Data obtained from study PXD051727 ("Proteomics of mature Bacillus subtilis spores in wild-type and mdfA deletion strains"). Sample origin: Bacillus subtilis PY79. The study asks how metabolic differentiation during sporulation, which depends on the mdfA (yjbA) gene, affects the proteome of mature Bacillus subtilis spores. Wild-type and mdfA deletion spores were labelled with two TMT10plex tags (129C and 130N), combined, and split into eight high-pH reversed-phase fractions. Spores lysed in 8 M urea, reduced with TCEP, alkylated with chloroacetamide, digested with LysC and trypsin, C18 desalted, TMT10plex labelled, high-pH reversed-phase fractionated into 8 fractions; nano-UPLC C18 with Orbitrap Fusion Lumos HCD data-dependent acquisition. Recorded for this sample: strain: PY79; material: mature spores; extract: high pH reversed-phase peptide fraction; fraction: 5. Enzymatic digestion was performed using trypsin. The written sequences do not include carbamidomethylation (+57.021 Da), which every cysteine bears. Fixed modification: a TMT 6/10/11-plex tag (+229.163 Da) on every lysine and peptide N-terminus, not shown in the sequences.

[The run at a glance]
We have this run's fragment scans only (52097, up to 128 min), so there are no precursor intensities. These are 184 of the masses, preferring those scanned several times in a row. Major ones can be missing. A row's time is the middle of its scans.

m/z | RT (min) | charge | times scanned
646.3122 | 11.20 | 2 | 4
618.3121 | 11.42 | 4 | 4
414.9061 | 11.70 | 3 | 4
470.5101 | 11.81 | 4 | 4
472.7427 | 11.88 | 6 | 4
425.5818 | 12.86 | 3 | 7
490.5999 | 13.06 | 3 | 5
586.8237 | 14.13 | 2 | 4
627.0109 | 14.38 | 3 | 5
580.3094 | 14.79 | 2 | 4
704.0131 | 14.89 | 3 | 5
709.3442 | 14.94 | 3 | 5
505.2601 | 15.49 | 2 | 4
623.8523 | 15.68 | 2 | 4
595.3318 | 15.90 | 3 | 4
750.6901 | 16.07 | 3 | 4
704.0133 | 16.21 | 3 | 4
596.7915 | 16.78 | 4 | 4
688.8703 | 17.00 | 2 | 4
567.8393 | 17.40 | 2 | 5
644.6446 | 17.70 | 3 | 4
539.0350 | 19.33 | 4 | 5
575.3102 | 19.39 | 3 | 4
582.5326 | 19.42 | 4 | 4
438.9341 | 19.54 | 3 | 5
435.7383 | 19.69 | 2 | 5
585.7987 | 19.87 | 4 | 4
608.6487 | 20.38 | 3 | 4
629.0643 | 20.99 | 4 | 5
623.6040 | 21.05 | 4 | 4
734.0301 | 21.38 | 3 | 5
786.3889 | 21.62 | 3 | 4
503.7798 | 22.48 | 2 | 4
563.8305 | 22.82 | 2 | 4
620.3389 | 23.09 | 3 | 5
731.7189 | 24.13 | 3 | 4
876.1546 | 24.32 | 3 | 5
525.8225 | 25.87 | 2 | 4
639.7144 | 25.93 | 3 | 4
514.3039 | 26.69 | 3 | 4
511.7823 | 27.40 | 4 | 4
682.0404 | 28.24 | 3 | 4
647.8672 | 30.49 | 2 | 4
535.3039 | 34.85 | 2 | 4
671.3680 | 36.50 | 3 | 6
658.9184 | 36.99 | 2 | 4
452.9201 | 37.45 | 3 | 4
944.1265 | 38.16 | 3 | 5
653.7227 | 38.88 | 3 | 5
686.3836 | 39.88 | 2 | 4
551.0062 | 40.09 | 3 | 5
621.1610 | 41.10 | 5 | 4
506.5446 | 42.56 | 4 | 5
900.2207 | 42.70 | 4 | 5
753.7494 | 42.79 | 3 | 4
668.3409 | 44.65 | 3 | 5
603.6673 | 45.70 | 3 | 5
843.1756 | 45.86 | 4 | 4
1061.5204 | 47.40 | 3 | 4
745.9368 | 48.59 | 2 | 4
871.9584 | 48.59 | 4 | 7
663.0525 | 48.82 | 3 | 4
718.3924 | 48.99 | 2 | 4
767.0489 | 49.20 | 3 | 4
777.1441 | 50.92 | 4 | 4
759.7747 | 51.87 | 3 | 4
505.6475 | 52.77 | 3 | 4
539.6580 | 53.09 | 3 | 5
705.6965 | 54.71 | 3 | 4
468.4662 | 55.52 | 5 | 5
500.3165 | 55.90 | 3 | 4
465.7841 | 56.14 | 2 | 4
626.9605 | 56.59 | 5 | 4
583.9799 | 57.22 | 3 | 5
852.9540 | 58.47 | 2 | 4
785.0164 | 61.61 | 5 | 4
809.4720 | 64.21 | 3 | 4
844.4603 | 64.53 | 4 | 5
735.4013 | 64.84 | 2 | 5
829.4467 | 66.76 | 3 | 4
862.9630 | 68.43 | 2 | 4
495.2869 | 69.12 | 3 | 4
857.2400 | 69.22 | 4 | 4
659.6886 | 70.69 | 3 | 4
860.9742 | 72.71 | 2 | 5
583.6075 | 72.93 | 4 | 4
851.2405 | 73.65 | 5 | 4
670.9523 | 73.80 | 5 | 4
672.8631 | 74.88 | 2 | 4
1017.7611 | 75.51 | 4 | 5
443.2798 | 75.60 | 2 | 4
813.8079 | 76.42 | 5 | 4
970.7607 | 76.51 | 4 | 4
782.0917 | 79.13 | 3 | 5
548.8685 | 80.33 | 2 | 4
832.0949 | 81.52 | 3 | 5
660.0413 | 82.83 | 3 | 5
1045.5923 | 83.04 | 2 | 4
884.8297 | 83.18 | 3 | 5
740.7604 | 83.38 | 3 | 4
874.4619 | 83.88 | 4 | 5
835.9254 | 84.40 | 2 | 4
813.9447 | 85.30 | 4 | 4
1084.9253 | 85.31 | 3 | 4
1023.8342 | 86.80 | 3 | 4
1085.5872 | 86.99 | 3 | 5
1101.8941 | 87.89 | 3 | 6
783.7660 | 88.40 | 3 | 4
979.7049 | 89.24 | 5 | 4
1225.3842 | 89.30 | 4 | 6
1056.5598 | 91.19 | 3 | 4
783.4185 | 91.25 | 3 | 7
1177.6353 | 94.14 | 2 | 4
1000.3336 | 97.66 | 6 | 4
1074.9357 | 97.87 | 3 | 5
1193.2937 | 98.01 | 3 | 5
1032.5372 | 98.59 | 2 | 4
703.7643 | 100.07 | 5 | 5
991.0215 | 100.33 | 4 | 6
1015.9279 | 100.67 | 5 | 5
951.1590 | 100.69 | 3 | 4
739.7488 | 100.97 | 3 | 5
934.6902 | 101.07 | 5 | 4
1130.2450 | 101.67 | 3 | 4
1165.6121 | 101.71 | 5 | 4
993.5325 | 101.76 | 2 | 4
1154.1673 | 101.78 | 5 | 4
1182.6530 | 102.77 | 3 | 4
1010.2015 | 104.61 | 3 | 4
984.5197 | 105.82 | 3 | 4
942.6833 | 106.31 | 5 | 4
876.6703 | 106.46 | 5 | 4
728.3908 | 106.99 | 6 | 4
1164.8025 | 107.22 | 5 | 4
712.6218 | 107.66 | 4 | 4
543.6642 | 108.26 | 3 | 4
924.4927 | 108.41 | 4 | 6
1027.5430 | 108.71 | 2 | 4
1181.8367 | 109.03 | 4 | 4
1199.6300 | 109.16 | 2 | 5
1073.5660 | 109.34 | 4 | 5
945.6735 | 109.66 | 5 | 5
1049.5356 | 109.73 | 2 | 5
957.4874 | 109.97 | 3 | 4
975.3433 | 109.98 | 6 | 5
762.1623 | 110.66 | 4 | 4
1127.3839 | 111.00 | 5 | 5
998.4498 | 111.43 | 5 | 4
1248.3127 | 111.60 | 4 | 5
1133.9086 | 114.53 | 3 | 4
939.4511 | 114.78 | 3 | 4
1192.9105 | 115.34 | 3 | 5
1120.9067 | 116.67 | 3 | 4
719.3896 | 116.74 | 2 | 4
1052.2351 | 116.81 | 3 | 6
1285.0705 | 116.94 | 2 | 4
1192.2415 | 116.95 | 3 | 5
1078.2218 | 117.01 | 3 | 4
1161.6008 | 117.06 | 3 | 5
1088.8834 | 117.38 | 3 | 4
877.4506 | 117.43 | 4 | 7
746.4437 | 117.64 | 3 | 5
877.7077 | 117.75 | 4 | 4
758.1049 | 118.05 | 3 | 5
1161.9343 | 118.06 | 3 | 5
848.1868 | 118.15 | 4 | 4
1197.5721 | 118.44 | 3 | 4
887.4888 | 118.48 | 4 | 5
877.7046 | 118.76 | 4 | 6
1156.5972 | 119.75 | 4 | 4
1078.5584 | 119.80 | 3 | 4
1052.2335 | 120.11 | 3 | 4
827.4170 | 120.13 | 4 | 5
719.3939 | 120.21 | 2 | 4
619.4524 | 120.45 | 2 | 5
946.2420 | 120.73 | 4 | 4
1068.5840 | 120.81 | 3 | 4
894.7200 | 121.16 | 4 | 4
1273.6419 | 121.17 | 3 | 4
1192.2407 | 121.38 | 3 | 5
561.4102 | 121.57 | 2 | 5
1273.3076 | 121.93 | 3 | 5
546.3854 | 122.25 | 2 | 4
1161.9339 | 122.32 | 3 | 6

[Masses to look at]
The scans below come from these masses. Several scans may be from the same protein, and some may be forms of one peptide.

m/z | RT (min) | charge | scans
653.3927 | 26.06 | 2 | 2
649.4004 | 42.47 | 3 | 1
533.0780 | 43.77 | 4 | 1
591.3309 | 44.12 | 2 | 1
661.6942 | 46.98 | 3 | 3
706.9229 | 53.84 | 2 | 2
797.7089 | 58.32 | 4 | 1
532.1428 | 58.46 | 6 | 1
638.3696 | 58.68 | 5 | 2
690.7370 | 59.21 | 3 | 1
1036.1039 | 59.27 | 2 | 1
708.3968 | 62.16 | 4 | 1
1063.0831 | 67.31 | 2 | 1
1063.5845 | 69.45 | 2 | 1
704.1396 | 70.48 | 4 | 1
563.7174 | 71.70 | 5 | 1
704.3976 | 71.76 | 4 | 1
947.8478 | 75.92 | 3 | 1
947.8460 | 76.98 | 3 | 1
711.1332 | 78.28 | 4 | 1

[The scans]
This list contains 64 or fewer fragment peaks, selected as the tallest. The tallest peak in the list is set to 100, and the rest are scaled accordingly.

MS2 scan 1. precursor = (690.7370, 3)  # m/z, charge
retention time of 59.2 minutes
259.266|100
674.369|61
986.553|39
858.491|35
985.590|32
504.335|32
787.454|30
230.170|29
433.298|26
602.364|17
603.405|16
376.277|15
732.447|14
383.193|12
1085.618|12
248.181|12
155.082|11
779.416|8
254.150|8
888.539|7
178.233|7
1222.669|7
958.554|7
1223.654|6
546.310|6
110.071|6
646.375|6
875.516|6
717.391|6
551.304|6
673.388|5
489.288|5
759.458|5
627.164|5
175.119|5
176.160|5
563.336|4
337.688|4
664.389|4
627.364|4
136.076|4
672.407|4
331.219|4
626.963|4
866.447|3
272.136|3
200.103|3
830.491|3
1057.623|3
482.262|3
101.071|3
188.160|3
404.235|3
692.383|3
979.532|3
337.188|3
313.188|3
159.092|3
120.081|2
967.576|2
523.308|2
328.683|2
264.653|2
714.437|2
Matched peaks: y1 376.277, y2 433.298, y3 504.335, y4 603.405, y5 732.447, y7 888.539, y8 985.590, b1 331.219, b3 489.288, b4 546.310, b5 674.369, b6 787.454, b7 858.491, b8 986.553, b9 1085.618, y5-H2O 714.437, y8-H2O 967.576, b11-NH3 1222.669, a5 646.375, a6 759.458, a7 830.491, a8 958.554, a9 1057.623, int(PG) 155.082, int(AQ) 200.103, int(VPG) 254.150, int(QLA) 313.188, int(PGVE) 383.193, int(PGVEV) 482.262, immonium Q 101.071, tag ion 230.170
Candidate sequences: {"TGTGQLAQVPGVEVAGK": "almost certain"}

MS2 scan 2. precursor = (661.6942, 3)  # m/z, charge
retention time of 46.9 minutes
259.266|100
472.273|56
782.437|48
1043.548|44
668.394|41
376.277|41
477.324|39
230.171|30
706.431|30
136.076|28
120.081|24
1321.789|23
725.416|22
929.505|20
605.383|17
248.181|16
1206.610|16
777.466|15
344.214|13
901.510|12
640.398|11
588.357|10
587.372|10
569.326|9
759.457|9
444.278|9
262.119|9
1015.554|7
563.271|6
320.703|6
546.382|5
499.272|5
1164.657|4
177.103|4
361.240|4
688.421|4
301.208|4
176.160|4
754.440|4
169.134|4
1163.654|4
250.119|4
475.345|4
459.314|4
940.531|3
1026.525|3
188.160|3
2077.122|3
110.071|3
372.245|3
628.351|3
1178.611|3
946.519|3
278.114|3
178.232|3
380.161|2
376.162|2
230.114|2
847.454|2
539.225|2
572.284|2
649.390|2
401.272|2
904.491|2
Matched peaks: y1 376.277, y2 477.324, y3 605.383, y4 706.431, y5 777.466, y6 940.531, b1 344.214, b2 472.273, b3 569.326, b4 668.394, b5 725.416, b6 782.437, b7 929.505, b8 1043.548, b9 1206.610, y2-H2O 459.314, y3-H2O 587.372, y3-NH3 588.357, y4-H2O 688.421, y5-H2O 759.457, b8-NH3 1026.525, a2 444.278, a4 640.398, a6 754.440, a7 901.510, a8 1015.554, a9 1178.611, int(TQ) 230.114, int(NY-CO) 250.119, int(FN) 262.119, int(NY) 278.114, int(GGFN) 376.162, int(PVGGFN) 572.284, immonium F 120.081, immonium Y 136.076, tag ion 230.171
Candidate sequences: {"NQPVGGFNYATQTK": "almost certain"}

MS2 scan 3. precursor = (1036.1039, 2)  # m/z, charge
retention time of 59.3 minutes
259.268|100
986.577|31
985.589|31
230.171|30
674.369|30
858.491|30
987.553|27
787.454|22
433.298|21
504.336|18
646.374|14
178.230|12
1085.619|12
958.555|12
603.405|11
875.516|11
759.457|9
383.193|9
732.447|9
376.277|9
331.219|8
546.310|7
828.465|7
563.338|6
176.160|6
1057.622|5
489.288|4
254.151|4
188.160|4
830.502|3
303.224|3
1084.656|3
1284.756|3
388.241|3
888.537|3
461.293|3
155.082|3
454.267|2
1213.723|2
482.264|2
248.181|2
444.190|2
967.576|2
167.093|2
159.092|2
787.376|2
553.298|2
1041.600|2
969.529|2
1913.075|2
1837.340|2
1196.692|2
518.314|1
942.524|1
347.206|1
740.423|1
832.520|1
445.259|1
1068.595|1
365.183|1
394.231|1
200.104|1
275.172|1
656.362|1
Matched peaks: y1 376.277, y2 433.298, y3 504.336, y4 603.405, y5 732.447, y7 888.537, y8 985.589, y9 1084.656, b1 331.219, b2 388.241, b3 489.288, b4 546.310, b5 674.369, b6 787.454, b7 858.491, b9 1085.619, y8-H2O 967.576, b5-H2O 656.362, b8-NH3 969.529, b9-NH3 1068.595, a1 303.224, a3 461.293, a4 518.314, a5 646.374, a6 759.457, a7 830.502, a9 1057.622, int(PG) 155.082, int(AQ) 200.104, int(VPG) 254.151, int(PGVE) 383.193, int(PGVEV) 482.264, int(PGVEVA) 553.298, tag ion 230.171
Candidate sequences: {"TGTGQLAQVPGVEVAGK as its M+1 isotope": "almost certain"}

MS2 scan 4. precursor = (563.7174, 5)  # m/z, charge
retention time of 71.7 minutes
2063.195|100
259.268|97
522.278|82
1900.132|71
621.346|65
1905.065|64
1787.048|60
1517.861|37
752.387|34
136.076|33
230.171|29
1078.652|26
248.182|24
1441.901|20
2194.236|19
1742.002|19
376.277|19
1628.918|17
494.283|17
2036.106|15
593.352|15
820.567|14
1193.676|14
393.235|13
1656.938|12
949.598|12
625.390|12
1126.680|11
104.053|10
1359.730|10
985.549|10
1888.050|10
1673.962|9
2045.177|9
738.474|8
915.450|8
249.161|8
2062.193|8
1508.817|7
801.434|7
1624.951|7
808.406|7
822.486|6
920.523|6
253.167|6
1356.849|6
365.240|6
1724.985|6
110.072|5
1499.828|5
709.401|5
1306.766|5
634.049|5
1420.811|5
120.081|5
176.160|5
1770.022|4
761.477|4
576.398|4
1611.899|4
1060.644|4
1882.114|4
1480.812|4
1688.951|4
Matched peaks: y1 376.277, y3 820.567, y5 1078.652, y6 1193.676, y7 1306.766, y8 1420.811, y9 1517.861, y10 1673.962, y11 1787.048, y12 1900.132, y12+++ 634.049, y13 2063.195, y14 2194.236, b1 393.235, b2 522.278, b3 621.346, b4 752.387, b5 915.450, b10 1508.817, y5-H2O 1060.644, y10-NH3 1656.938, y11-NH3 1770.022, y12-H2O 1882.114, y13-H2O 2045.177, a1 365.240, a2 494.283, a3 593.352, immonium M 104.053, immonium Y 136.076, tag ion 230.171
Candidate sequences: {"YEVMYIIRPNIDEESKK": "almost certain"}

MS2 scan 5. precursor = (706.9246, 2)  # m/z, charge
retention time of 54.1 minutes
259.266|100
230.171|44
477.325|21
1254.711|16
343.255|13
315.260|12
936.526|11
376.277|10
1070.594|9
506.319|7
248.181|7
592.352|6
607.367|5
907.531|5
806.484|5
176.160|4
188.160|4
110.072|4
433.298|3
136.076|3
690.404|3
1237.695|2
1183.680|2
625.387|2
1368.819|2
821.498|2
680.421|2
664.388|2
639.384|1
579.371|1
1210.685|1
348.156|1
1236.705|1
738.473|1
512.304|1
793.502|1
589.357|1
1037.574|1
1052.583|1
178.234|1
Matched peaks: y1 376.277, y2 477.325, y3 592.352, y5 806.484, y6 907.531, y7 1070.594, b1 343.255, b2 506.319, b3 607.367, b5 821.498, b6 936.526, b7 1037.574, y7-H2O 1052.583, b3-H2O 589.357, b4-H2O 690.404, a1 315.260, a3 579.371, a5 793.502, immonium Y 136.076, tag ion 230.171
Candidate sequences: {"IYTTLDTK": "almost certain"}

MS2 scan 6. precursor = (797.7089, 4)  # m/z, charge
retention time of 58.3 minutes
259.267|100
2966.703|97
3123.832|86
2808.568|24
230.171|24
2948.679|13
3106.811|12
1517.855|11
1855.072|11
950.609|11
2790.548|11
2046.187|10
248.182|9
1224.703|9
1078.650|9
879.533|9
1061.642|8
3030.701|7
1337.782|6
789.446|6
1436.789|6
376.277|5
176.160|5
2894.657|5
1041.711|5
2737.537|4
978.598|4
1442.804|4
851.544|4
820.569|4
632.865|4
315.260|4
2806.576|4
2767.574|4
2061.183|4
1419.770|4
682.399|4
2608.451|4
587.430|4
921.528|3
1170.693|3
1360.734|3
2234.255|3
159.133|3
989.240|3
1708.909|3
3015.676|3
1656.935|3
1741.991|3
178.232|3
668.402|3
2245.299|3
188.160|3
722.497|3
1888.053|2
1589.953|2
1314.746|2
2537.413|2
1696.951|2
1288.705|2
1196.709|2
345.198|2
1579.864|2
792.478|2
Compared with scan 4, the neutral mass is about 373.26 Da heavier. Shared peaks include that scan's y1, y3, y5 and y9. Moved by the same mass: scan 4's b5 to 1288.705 (b6 here).
Matched peaks: y1 376.277, y3 820.569, y5 1078.650, y9 1517.855, b1 587.430, b3 879.533, b4 978.598, b6 1288.705, y10-NH3 1656.935, y13-NH3 2046.187, y15-CH4SO 2245.299, y17-CH4SO 2537.413, b5-CH4SO 1061.642, b6-CH4SO 1224.703, b7-CH4SO 1337.782, a2 722.497, a3 851.544, a4 950.609, tag ion 230.171
Candidate sequences: {"KYEVM[Oxidation]YIIRPNIDEESKK": "highly likely"}

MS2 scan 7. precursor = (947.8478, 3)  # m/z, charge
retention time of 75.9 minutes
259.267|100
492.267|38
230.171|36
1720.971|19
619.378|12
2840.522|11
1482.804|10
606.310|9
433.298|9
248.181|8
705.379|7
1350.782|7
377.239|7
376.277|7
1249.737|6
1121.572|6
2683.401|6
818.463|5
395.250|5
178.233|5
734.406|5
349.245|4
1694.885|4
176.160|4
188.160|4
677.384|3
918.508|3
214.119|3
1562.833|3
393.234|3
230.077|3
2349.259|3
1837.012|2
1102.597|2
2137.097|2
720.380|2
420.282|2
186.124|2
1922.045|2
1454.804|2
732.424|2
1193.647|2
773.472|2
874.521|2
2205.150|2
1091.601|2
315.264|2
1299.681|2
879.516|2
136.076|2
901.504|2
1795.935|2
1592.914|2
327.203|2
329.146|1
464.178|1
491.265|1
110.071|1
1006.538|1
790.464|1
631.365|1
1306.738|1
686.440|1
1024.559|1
Matched peaks: y1 376.277, y2 433.298, y3 619.378, y4 734.406, y7 1249.737, y8 1350.782, y10 1592.914, y12 1720.971, y13++ 918.508, b1 377.239, b2 492.267, b3 606.310, b4 705.379, b5 818.463, b7 1006.538, b8 1121.572, b6-H2O 901.504, b17-H2O 2205.150, a1 349.245, a4 677.384, a5 790.464, int(NVL) 327.203, int(N[Deamidated]NV) 329.146, int(GTKD) 631.365, tag ion 230.171
Candidate sequences: {"FN[Deamidated]NVLTSN[Deamidated]GAEITGTKDWGK": "almost certain"}

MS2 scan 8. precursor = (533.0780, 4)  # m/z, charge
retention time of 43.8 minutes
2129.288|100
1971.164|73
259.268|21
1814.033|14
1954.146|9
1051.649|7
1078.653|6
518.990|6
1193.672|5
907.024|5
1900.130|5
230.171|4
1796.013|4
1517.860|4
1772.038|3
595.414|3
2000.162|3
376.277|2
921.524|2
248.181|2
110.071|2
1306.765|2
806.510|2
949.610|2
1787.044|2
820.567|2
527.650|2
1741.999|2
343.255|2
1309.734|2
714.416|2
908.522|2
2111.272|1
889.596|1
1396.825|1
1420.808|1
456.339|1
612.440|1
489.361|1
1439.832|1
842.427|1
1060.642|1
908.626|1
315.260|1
Compared with scan 4, this peptide measures about 685.27 Da lighter. Recurring here: that scan's y1, y3, y5, y6, y7, y8, y9 and y11.
Matched peaks: y1 376.277, y3 820.567, y4 949.610, y5 1078.653, y6 1193.672, y7 1306.765, y8 1420.808, y9 1517.860, y11 1787.044, b1 343.255, b2 456.339, b3 612.440, b7 1051.649, b9 1309.734, y5-H2O 1060.642, b3-NH3 595.414, b5-NH3 806.510, a1 315.260, parent 2129.288, tag ion 230.171
Candidate sequences: {"IIRPNIDEESKK": "highly likely"}

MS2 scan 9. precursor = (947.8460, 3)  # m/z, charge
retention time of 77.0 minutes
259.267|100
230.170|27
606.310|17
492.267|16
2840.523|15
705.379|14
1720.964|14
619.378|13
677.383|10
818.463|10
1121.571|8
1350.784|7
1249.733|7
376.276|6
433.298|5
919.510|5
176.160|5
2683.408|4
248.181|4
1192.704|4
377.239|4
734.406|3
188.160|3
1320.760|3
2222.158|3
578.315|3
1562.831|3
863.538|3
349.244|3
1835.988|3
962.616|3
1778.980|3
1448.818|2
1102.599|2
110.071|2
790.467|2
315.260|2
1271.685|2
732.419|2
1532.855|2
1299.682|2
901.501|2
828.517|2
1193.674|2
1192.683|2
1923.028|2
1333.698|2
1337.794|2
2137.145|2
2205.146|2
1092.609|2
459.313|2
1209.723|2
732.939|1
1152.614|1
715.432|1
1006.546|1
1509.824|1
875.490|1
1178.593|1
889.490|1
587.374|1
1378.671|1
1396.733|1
Same precursor as scan 7. The peaks in common include that scan's b8, y1, y2, y3, y4, y7, y8 and y12.
Matched peaks: y1 376.276, y2 433.298, y3 619.378, y4 734.406, y6 1192.704, y7 1249.733, y8 1350.784, y12 1720.964, y13 1835.988, y14 1923.028, y16 2137.145, b1 377.239, b2 492.267, b3 606.310, b4 705.379, b5 818.463, b6 919.510, b7 1006.546, b8 1121.571, b9 1178.593, b11 1378.671, b6-H2O 901.501, b17-H2O 2205.146, a1 349.244, a3 578.315, a4 677.383, a5 790.467, tag ion 230.170
Candidate sequences: {"FN[Deamidated]NVLTSN[Deamidated]GAEITGTKDWGK": "almost certain"}

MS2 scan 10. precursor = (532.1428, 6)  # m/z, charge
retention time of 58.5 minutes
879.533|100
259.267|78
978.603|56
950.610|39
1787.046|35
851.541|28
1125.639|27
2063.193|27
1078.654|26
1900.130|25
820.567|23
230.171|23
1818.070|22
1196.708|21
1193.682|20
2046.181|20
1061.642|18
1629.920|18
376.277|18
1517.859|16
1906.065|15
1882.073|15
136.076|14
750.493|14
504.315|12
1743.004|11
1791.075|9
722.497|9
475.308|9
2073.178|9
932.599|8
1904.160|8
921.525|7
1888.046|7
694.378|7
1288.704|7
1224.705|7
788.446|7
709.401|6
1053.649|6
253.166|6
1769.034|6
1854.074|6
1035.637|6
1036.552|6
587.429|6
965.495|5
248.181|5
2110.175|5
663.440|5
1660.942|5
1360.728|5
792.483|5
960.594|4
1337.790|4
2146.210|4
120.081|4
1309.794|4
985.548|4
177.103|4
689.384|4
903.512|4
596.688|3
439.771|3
The same neutral mass as scan 6, in a different charge state and at about the same time. The peaks in common include that scan's b1, b3, b4, b6, y1, y3, y5 and y9.
Matched peaks: y1 376.277, y3 820.567, y4++ 475.308, y5 1078.654, y6 1193.682, y9 1517.859, y11 1787.046, y12 1900.130, y13 2063.193, b1 587.429, b2 750.493, b3 879.533, b4 978.603, b5 1125.639, b6 1288.704, b11 1882.073, b13 2110.175, y11-H2O 1769.034, y13-NH3 2046.181, b4-H2O 960.594, b5-CH4SO 1061.642, b6-CH4SO 1224.705, b7-CH4SO 1337.790, b11-CH4SO 1818.070, a2 722.497, a3 851.541, a4 950.610, a11 1854.074, immonium Y 136.076, tag ion 230.171
Candidate sequences: {"KYEVM[Oxidation]YIIRPNIDEESKK": "almost certain"}

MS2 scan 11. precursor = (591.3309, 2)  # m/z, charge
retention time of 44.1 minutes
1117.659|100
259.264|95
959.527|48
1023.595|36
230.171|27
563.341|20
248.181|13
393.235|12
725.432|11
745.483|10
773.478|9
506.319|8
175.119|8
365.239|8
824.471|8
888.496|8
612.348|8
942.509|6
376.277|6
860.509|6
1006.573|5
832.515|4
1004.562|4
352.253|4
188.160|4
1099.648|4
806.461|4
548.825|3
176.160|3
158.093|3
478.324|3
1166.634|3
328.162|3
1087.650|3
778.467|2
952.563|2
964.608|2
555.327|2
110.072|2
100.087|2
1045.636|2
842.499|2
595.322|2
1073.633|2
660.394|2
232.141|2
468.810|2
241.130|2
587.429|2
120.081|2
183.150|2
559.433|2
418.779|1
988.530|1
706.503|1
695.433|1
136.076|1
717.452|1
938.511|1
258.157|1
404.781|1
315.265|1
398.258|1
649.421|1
Matched peaks: y1 175.119, b1 393.235, b2 506.319, b3 563.341, b4 660.394, b5 773.478, b6 860.509, y1-NH3 158.093, y2-CH4SO 258.157, y5-CH4SO 555.327, y6-CH4SO 612.348, y7-CH4SO 725.432, b6-H2O 842.499, a1 365.239, a2 478.324, a5 745.483, a6 832.515, immonium Y 136.076, tag ion 230.171
Candidate sequences: {"YLGPISM[Oxidation]R": "almost certain"}

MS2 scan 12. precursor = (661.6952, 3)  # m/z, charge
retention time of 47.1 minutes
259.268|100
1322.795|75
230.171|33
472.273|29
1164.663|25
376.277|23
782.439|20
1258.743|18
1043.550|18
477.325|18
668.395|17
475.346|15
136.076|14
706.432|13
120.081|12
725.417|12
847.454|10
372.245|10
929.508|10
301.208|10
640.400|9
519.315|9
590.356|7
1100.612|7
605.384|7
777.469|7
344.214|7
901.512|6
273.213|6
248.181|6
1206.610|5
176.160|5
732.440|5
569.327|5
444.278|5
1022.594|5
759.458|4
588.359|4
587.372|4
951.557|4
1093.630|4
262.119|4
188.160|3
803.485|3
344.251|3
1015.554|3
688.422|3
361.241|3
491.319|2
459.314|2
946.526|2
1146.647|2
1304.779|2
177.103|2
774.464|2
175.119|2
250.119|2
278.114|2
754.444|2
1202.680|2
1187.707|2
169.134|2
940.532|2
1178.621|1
Same precursor as scan 2 and at about the same time. The peaks in common include that scan's b8, b9, y1, y2, y3, y4, y5 and y6.
Matched peaks: y1 376.277, y2 477.325, y3 605.384, y4 706.432, y5 777.469, y6 940.532, b1 344.214, b2 472.273, b3 569.327, b4 668.395, b5 725.417, b6 782.439, b7 929.508, b8 1043.550, b9 1206.610, y2-H2O 459.314, y3-H2O 587.372, y3-NH3 588.359, y4-H2O 688.422, y5-H2O 759.458, a2 444.278, a4 640.400, a6 754.444, a7 901.512, a8 1015.554, a9 1178.621, int(GGF) 262.119, immonium F 120.081, immonium Y 136.076, tag ion 230.171
Candidate sequences: {"NQPVGGFNYATQTK": "almost certain"}
Looks chimeric with: AAFAAADVK (2+, m/z 661.40): b2 372.245, y2 475.346, b3 519.315, b4 590.356, y6 803.485, b7 847.454, b8 946.526

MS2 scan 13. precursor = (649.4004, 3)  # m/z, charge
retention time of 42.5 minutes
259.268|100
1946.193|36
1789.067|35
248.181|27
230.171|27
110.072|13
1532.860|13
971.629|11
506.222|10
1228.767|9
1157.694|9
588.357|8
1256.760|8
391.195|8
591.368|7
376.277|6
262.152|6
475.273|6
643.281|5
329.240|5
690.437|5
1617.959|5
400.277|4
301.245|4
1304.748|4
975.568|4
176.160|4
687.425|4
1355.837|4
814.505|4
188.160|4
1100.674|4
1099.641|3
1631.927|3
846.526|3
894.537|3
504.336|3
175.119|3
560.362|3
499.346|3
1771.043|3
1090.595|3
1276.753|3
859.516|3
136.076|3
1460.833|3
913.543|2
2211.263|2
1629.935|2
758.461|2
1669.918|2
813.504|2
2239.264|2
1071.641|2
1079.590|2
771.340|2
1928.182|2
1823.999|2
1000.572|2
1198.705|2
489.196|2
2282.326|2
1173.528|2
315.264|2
Matched peaks: y1 376.277, y2 504.336, y3 591.368, y4 690.437, y6 846.526, y7 975.568, y8 1090.595, y11 1617.959, b1 329.240, b2 400.277, b3 499.346, b5 971.629, b6 1100.674, b7 1157.694, b8 1256.760, b9 1355.837, a1 301.245, a8 1228.767, parent 1946.193, tag ion 230.171
Candidate sequences: {"VAVKDEGVVSQK": "almost certain"}

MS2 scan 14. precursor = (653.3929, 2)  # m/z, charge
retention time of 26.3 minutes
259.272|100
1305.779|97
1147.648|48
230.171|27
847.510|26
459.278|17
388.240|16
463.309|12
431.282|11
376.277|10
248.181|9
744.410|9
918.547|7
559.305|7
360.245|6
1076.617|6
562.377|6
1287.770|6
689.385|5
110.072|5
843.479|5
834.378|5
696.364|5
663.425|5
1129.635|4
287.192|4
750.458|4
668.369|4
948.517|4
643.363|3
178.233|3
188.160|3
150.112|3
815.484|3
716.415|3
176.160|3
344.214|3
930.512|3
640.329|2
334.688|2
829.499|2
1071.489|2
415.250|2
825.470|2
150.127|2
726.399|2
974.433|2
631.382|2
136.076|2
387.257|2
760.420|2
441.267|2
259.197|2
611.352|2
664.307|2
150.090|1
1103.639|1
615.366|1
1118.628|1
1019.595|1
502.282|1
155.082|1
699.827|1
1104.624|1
Matched peaks: y1 376.277, y2 463.309, y3 562.377, y4 663.425, y5 750.458, y6 847.510, y7 918.547, y8 1019.595, b1 287.192, b2 388.240, b3 459.278, b5 643.363, b6 744.410, b7 843.479, b8 930.512, y6-H2O 829.499, y6-H2O++ 415.250, b3-H2O 441.267, b6-H2O 726.399, b7-H2O 825.470, a1 259.197, a2 360.245, a3 431.282, a5 615.366, a6 716.415, a7 815.484, parent 1305.779, tag ion 230.171
Candidate sequences: {"GTAPSTVSK": "almost certain"}

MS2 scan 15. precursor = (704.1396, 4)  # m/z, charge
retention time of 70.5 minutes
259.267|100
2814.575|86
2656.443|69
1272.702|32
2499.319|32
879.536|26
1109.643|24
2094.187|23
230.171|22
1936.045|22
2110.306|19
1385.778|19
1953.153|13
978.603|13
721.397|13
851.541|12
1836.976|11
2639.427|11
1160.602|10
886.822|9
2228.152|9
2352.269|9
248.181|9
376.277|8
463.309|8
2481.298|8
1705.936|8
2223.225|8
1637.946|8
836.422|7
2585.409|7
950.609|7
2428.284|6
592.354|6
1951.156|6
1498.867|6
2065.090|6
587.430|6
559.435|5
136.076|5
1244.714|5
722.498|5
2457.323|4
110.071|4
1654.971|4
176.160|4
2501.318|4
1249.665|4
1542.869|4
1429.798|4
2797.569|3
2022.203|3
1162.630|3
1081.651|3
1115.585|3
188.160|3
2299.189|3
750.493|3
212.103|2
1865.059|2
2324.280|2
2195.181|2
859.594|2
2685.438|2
Matched peaks: none
Candidate sequences: no reliable match

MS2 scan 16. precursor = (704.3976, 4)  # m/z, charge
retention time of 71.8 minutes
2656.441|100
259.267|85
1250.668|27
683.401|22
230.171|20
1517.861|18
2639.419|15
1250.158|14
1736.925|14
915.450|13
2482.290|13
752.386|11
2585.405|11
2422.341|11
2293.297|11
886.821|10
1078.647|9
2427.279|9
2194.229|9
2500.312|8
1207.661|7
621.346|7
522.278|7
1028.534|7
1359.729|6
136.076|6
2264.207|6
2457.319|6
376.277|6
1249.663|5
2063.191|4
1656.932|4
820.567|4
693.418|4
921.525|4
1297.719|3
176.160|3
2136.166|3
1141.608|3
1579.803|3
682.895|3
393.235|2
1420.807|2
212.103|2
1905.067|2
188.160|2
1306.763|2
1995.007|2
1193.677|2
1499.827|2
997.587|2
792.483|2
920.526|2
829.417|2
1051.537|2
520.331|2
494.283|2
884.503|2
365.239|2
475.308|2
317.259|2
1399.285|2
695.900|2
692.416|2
Same neutral mass as scan 4, at another charge and at about the same time. The peaks in common include scan 4's y3, y5, y6, y7, y8, y9, y13 and y14.
Matched peaks: y1 376.277, y3 820.567, y4++ 475.308, y5 1078.647, y6 1193.677, y7 1306.763, y8 1420.807, y9 1517.861, y13 2063.191, y14 2194.229, y15 2293.297, y16 2422.341, b1 393.235, b2 522.278, b3 621.346, b4 752.386, b5 915.450, b6 1028.534, b7 1141.608, b8 1297.719, b12 1736.925, b14 1995.007, y10-NH3 1656.932, a1 365.239, a2 494.283, immonium Y 136.076, tag ion 230.171
Candidate sequences: {"YEVMYIIRPNIDEESKK": "almost certain"}

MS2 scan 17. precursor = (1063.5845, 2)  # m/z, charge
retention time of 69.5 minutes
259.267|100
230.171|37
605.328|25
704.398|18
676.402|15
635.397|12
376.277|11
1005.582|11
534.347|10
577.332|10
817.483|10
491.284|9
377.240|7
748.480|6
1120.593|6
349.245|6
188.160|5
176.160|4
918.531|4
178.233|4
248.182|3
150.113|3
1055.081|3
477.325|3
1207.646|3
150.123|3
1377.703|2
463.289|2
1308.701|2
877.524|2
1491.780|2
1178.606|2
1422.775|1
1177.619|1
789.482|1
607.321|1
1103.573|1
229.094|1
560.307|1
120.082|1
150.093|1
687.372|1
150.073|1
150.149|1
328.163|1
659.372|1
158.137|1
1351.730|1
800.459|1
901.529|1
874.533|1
Matched peaks: y1 376.277, y2 477.325, y3 534.347, y4 635.397, y5 748.480, y6 877.524, y8 1005.582, y10 1207.646, y11 1308.701, b1 377.240, b2 491.284, b3 605.328, b4 704.398, b5 817.483, b6 918.531, b8 1120.593, b9 1177.619, b11 1377.703, b4-NH3 687.372, b5-NH3 800.459, b8-NH3 1103.573, a1 349.245, a2 463.289, a3 577.332, a4 676.402, a5 789.482, int(NN) 229.094, int(NNV) 328.163, immonium F 120.082, tag ion 230.171
Candidate sequences: {"FNNVLTSN[Deamidated]GAEITGTK as its M+1 isotope": "highly likely"}

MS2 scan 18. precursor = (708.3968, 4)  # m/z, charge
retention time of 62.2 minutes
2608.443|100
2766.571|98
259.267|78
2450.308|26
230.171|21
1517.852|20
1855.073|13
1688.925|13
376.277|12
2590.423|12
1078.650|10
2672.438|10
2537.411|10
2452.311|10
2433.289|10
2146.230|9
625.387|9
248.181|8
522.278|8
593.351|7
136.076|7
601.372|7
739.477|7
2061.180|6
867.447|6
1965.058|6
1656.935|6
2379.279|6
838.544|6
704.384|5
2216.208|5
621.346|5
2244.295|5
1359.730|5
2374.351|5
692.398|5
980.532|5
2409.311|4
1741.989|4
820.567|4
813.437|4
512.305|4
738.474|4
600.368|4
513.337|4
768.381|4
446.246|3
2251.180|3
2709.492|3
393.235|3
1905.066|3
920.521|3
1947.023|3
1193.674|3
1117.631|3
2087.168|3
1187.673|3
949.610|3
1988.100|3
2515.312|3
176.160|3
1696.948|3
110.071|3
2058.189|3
Compared with scan 16, the neutral mass is about 16.00 Da heavier. The peaks in common include scan 16's b1, b2, b3, y1, y3, y5, y6 and y9. Shifted by that mass: that scan's b4 to 768.381.
Matched peaks: y1 376.277, y3 820.567, y4 949.610, y5 1078.650, y6 1193.674, y9 1517.852, b1 393.235, b2 522.278, b3 621.346, b4 768.381, y10-NH3 1656.935, y14-CH4SO 2146.230, y16-CH4SO 2374.351, b4-CH4SO 704.384, b5-CH4SO 867.447, b6-CH4SO 980.532, b12-CH4SO 1688.925, a3 593.351, parent-CH4SO++++ 692.398, immonium Y 136.076, tag ion 230.171
Candidate sequences: {"YEVM[Oxidation]YIIRPNIDEESKK": "highly likely"}
Looks chimeric with: GPQIIVYDASM[Oxidation]VSHK (3+, m/z 707.06): b3 512.305, y2 513.337, y3 600.368, b4 625.387, b5 738.474

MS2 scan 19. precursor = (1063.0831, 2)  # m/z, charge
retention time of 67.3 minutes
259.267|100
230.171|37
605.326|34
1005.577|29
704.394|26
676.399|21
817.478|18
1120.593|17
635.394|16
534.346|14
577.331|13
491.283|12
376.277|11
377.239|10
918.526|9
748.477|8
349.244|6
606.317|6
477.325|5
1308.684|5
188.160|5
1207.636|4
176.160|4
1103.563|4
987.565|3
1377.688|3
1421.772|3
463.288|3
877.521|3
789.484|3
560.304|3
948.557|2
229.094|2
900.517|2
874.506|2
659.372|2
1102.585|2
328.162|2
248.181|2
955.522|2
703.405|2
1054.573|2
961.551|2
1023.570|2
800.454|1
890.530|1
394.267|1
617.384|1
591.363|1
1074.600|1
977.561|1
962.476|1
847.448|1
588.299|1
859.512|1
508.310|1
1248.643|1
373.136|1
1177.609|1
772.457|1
Matched peaks: y1 376.277, y2 477.325, y3 534.346, y4 635.394, y5 748.477, y6 877.521, y7 948.557, y8 1005.577, y10 1207.636, y11 1308.684, y12 1421.772, b1 377.239, b2 491.283, b3 605.326, b4 704.394, b5 817.478, b6 918.526, b8 1120.593, b9 1177.609, b10 1248.643, b11 1377.688, y4-H2O 617.384, y6-H2O 859.512, b3-NH3 588.299, b5-NH3 800.454, b6-H2O 900.517, b8-H2O 1102.585, b8-NH3 1103.563, a1 349.244, a2 463.288, a3 577.331, a4 676.399, a5 789.484, a6 890.530, parent-NH3++ 1054.573, int(NN) 229.094, int(NNV) 328.162, int(N[Deamidated]GAE) 373.136, tag ion 230.171
Candidate sequences: {"FNNVLTSN[Deamidated]GAEITGTK": "highly likely"}

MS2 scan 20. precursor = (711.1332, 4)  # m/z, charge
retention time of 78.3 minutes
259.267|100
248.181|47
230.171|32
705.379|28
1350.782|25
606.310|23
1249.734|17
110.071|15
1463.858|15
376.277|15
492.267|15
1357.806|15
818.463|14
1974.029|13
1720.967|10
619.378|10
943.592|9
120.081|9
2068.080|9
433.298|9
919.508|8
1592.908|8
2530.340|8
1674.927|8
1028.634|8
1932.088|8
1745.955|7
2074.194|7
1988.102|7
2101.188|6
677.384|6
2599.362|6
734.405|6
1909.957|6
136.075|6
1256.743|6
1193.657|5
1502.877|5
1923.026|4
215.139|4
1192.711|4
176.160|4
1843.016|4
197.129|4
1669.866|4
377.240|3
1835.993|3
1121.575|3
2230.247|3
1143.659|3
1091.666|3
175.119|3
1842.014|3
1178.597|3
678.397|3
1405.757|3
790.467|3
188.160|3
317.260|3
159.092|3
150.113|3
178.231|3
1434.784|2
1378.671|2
The same neutral mass as scan 9, at another charge. Shared peaks include that scan's y3, y4, y6, y7, y8, y12, y13 and y14.
Matched peaks: y1 376.277, y2 433.298, y3 619.378, y4 734.405, y5 1091.666, y6 1192.711, y7 1249.734, y8 1350.782, y9 1463.858, y10 1592.908, y12 1720.967, y13 1835.993, y14 1923.026, b1 377.240, b2 492.267, b3 606.310, b4 705.379, b5 818.463, b6 919.508, b8 1121.575, b9 1178.597, b11 1378.671, a4 677.384, a5 790.467, immonium F 120.081, immonium W 159.092, tag ion 230.171
Candidate sequences: {"FN[Deamidated]NVLTSN[Deamidated]GAEITGTKDWGK": "almost certain"}

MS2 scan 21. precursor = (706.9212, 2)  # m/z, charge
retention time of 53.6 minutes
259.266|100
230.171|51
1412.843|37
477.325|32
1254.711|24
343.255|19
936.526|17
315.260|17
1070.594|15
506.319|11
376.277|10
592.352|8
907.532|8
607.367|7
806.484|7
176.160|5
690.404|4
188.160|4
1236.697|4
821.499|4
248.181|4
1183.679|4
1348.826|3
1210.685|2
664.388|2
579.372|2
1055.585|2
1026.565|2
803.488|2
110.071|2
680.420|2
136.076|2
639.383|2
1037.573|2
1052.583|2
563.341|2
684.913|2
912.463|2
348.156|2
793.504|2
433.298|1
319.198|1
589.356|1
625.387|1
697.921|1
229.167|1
The same precursor as scan 5 and at about the same time. Recurring here: that scan's b6, b7, y1, y2, y3, y5, y6 and y7.
Matched peaks: y1 376.277, y2 477.325, y3 592.352, y5 806.484, y6 907.532, y7 1070.594, b1 343.255, b2 506.319, b3 607.367, b5 821.499, b6 936.526, b7 1037.573, y7-H2O 1052.583, b3-H2O 589.356, b4-H2O 690.404, b5-H2O 803.488, a1 315.260, a3 579.372, a5 793.504, parent-H2O++ 697.921, parent 1412.843, immonium Y 136.076, tag ion 230.171
Candidate sequences: {"IYTTLDTK": "almost certain"}

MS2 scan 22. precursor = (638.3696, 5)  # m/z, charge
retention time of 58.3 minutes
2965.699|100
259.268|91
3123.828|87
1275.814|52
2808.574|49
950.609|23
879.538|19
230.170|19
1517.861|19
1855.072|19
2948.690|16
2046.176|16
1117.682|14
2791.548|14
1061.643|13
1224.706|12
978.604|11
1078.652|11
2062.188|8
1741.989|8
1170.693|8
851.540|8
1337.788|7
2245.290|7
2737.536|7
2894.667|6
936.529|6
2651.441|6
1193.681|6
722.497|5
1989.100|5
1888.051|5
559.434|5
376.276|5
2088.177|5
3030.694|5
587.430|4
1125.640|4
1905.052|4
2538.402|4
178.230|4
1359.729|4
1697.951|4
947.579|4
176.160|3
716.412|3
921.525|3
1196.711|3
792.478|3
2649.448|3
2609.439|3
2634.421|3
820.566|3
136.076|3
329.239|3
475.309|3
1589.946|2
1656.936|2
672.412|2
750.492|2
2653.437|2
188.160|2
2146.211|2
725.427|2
The same neutral mass as scan 10, in a different charge state and at about the same time. Shared peaks include scan 10's b4, b5, y1, y3, y4++, y5, y6 and y9.
Matched peaks: y1 376.276, y3 820.566, y4++ 475.309, y5 1078.652, y6 1193.681, y9 1517.861, b1 587.430, b2 750.492, b3 879.538, b4 978.604, b5 1125.640, y10-NH3 1656.936, y13-NH3 2046.176, y15-CH4SO 2245.290, b5-CH4SO 1061.643, b6-CH4SO 1224.706, b7-CH4SO 1337.788, a1 559.434, a2 722.497, a3 851.540, a4 950.609, immonium Y 136.076, tag ion 230.170
Candidate sequences: {"KYEVM[Oxidation]YIIRPNIDEESKK": "almost certain"}

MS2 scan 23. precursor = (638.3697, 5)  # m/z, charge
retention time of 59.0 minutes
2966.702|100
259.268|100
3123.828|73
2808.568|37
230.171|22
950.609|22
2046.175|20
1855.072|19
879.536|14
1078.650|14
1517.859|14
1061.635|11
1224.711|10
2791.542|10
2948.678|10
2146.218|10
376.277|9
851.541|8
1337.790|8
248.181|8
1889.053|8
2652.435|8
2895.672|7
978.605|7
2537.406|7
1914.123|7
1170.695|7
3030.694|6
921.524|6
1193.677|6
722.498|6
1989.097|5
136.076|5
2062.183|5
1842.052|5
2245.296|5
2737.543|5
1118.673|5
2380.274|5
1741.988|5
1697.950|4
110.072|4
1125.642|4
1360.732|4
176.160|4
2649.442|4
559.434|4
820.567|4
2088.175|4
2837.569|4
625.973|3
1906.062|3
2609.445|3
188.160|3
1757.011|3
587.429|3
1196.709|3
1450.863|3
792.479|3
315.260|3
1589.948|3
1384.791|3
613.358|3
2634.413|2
The same precursor as scan 22. The peaks in common include scan 22's b3, b4, b5, y1, y3, y5, y6 and y9.
Matched peaks: y1 376.277, y3 820.567, y5 1078.650, y6 1193.677, y9 1517.859, b1 587.429, b3 879.536, b4 978.605, b5 1125.642, y5-NH3 1061.635, y13-NH3 2046.175, y14-CH4SO 2146.218, y15-CH4SO 2245.296, y17-CH4SO 2537.406, b6-CH4SO 1224.711, b7-CH4SO 1337.790, b8-CH4SO 1450.863, a1 559.434, a2 722.498, a3 851.541, a4 950.609, immonium Y 136.076, tag ion 230.171
Candidate sequences: {"KYEVM[Oxidation]YIIRPNIDEESKK": "almost certain"}

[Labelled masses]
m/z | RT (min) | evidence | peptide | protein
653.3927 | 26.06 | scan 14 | GTAPSTVSK | ponA
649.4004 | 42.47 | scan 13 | VAVKDEGVVSQK | ponA
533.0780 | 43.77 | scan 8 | IIRPNIDEESKK | rpsF
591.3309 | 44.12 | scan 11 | YLGPISM[Oxidation]R | ponA
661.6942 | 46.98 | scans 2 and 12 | NQPVGGFNYATQTK | ponA
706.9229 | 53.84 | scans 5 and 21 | IYTTLDTK | ponA
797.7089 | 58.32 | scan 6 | KYEVM[Oxidation]YIIRPNIDEESKK | rpsF
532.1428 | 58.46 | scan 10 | KYEVM[Oxidation]YIIRPNIDEESKK | rpsF
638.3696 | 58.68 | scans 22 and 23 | KYEVM[Oxidation]YIIRPNIDEESKK | rpsF
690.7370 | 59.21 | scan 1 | TGTGQLAQVPGVEVAGK | ponA
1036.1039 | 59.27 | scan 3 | TGTGQLAQVPGVEVAGK as its M+1 isotope | ponA
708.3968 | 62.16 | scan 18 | YEVM[Oxidation]YIIRPNIDEESKK | rpsF
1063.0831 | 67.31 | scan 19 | FNNVLTSN[Deamidated]GAEITGTK | rpsF
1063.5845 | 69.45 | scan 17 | FNNVLTSN[Deamidated]GAEITGTK as its M+1 isotope | rpsF
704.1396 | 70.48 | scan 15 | unassigned | -
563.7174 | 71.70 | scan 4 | YEVMYIIRPNIDEESKK | rpsF
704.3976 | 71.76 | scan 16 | YEVMYIIRPNIDEESKK | rpsF
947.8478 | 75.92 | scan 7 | FN[Deamidated]NVLTSN[Deamidated]GAEITGTKDWGK | rpsF
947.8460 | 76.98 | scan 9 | FN[Deamidated]NVLTSN[Deamidated]GAEITGTKDWGK | rpsF
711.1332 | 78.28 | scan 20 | FN[Deamidated]NVLTSN[Deamidated]GAEITGTKDWGK | rpsF

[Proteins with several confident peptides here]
- Scans 1, 2, 3, 5, 11, 12, 13, 14 and 21: 6 peptides of Penicillin-binding protein 1A/1B (ponA, P39793). These scans cover residues 276-287, 323-330, 372-385, 433-440, 557-573 and 688-696 of its 914 residues.
- Scans 4, 6, 7, 8, 9, 10, 16, 17, 18, 19, 20, 22 and 23: 5 peptides of Small ribosomal subunit protein bS6 (rpsF, P21468). These scans cover residues 3-20 and 26-45 of its 95 residues.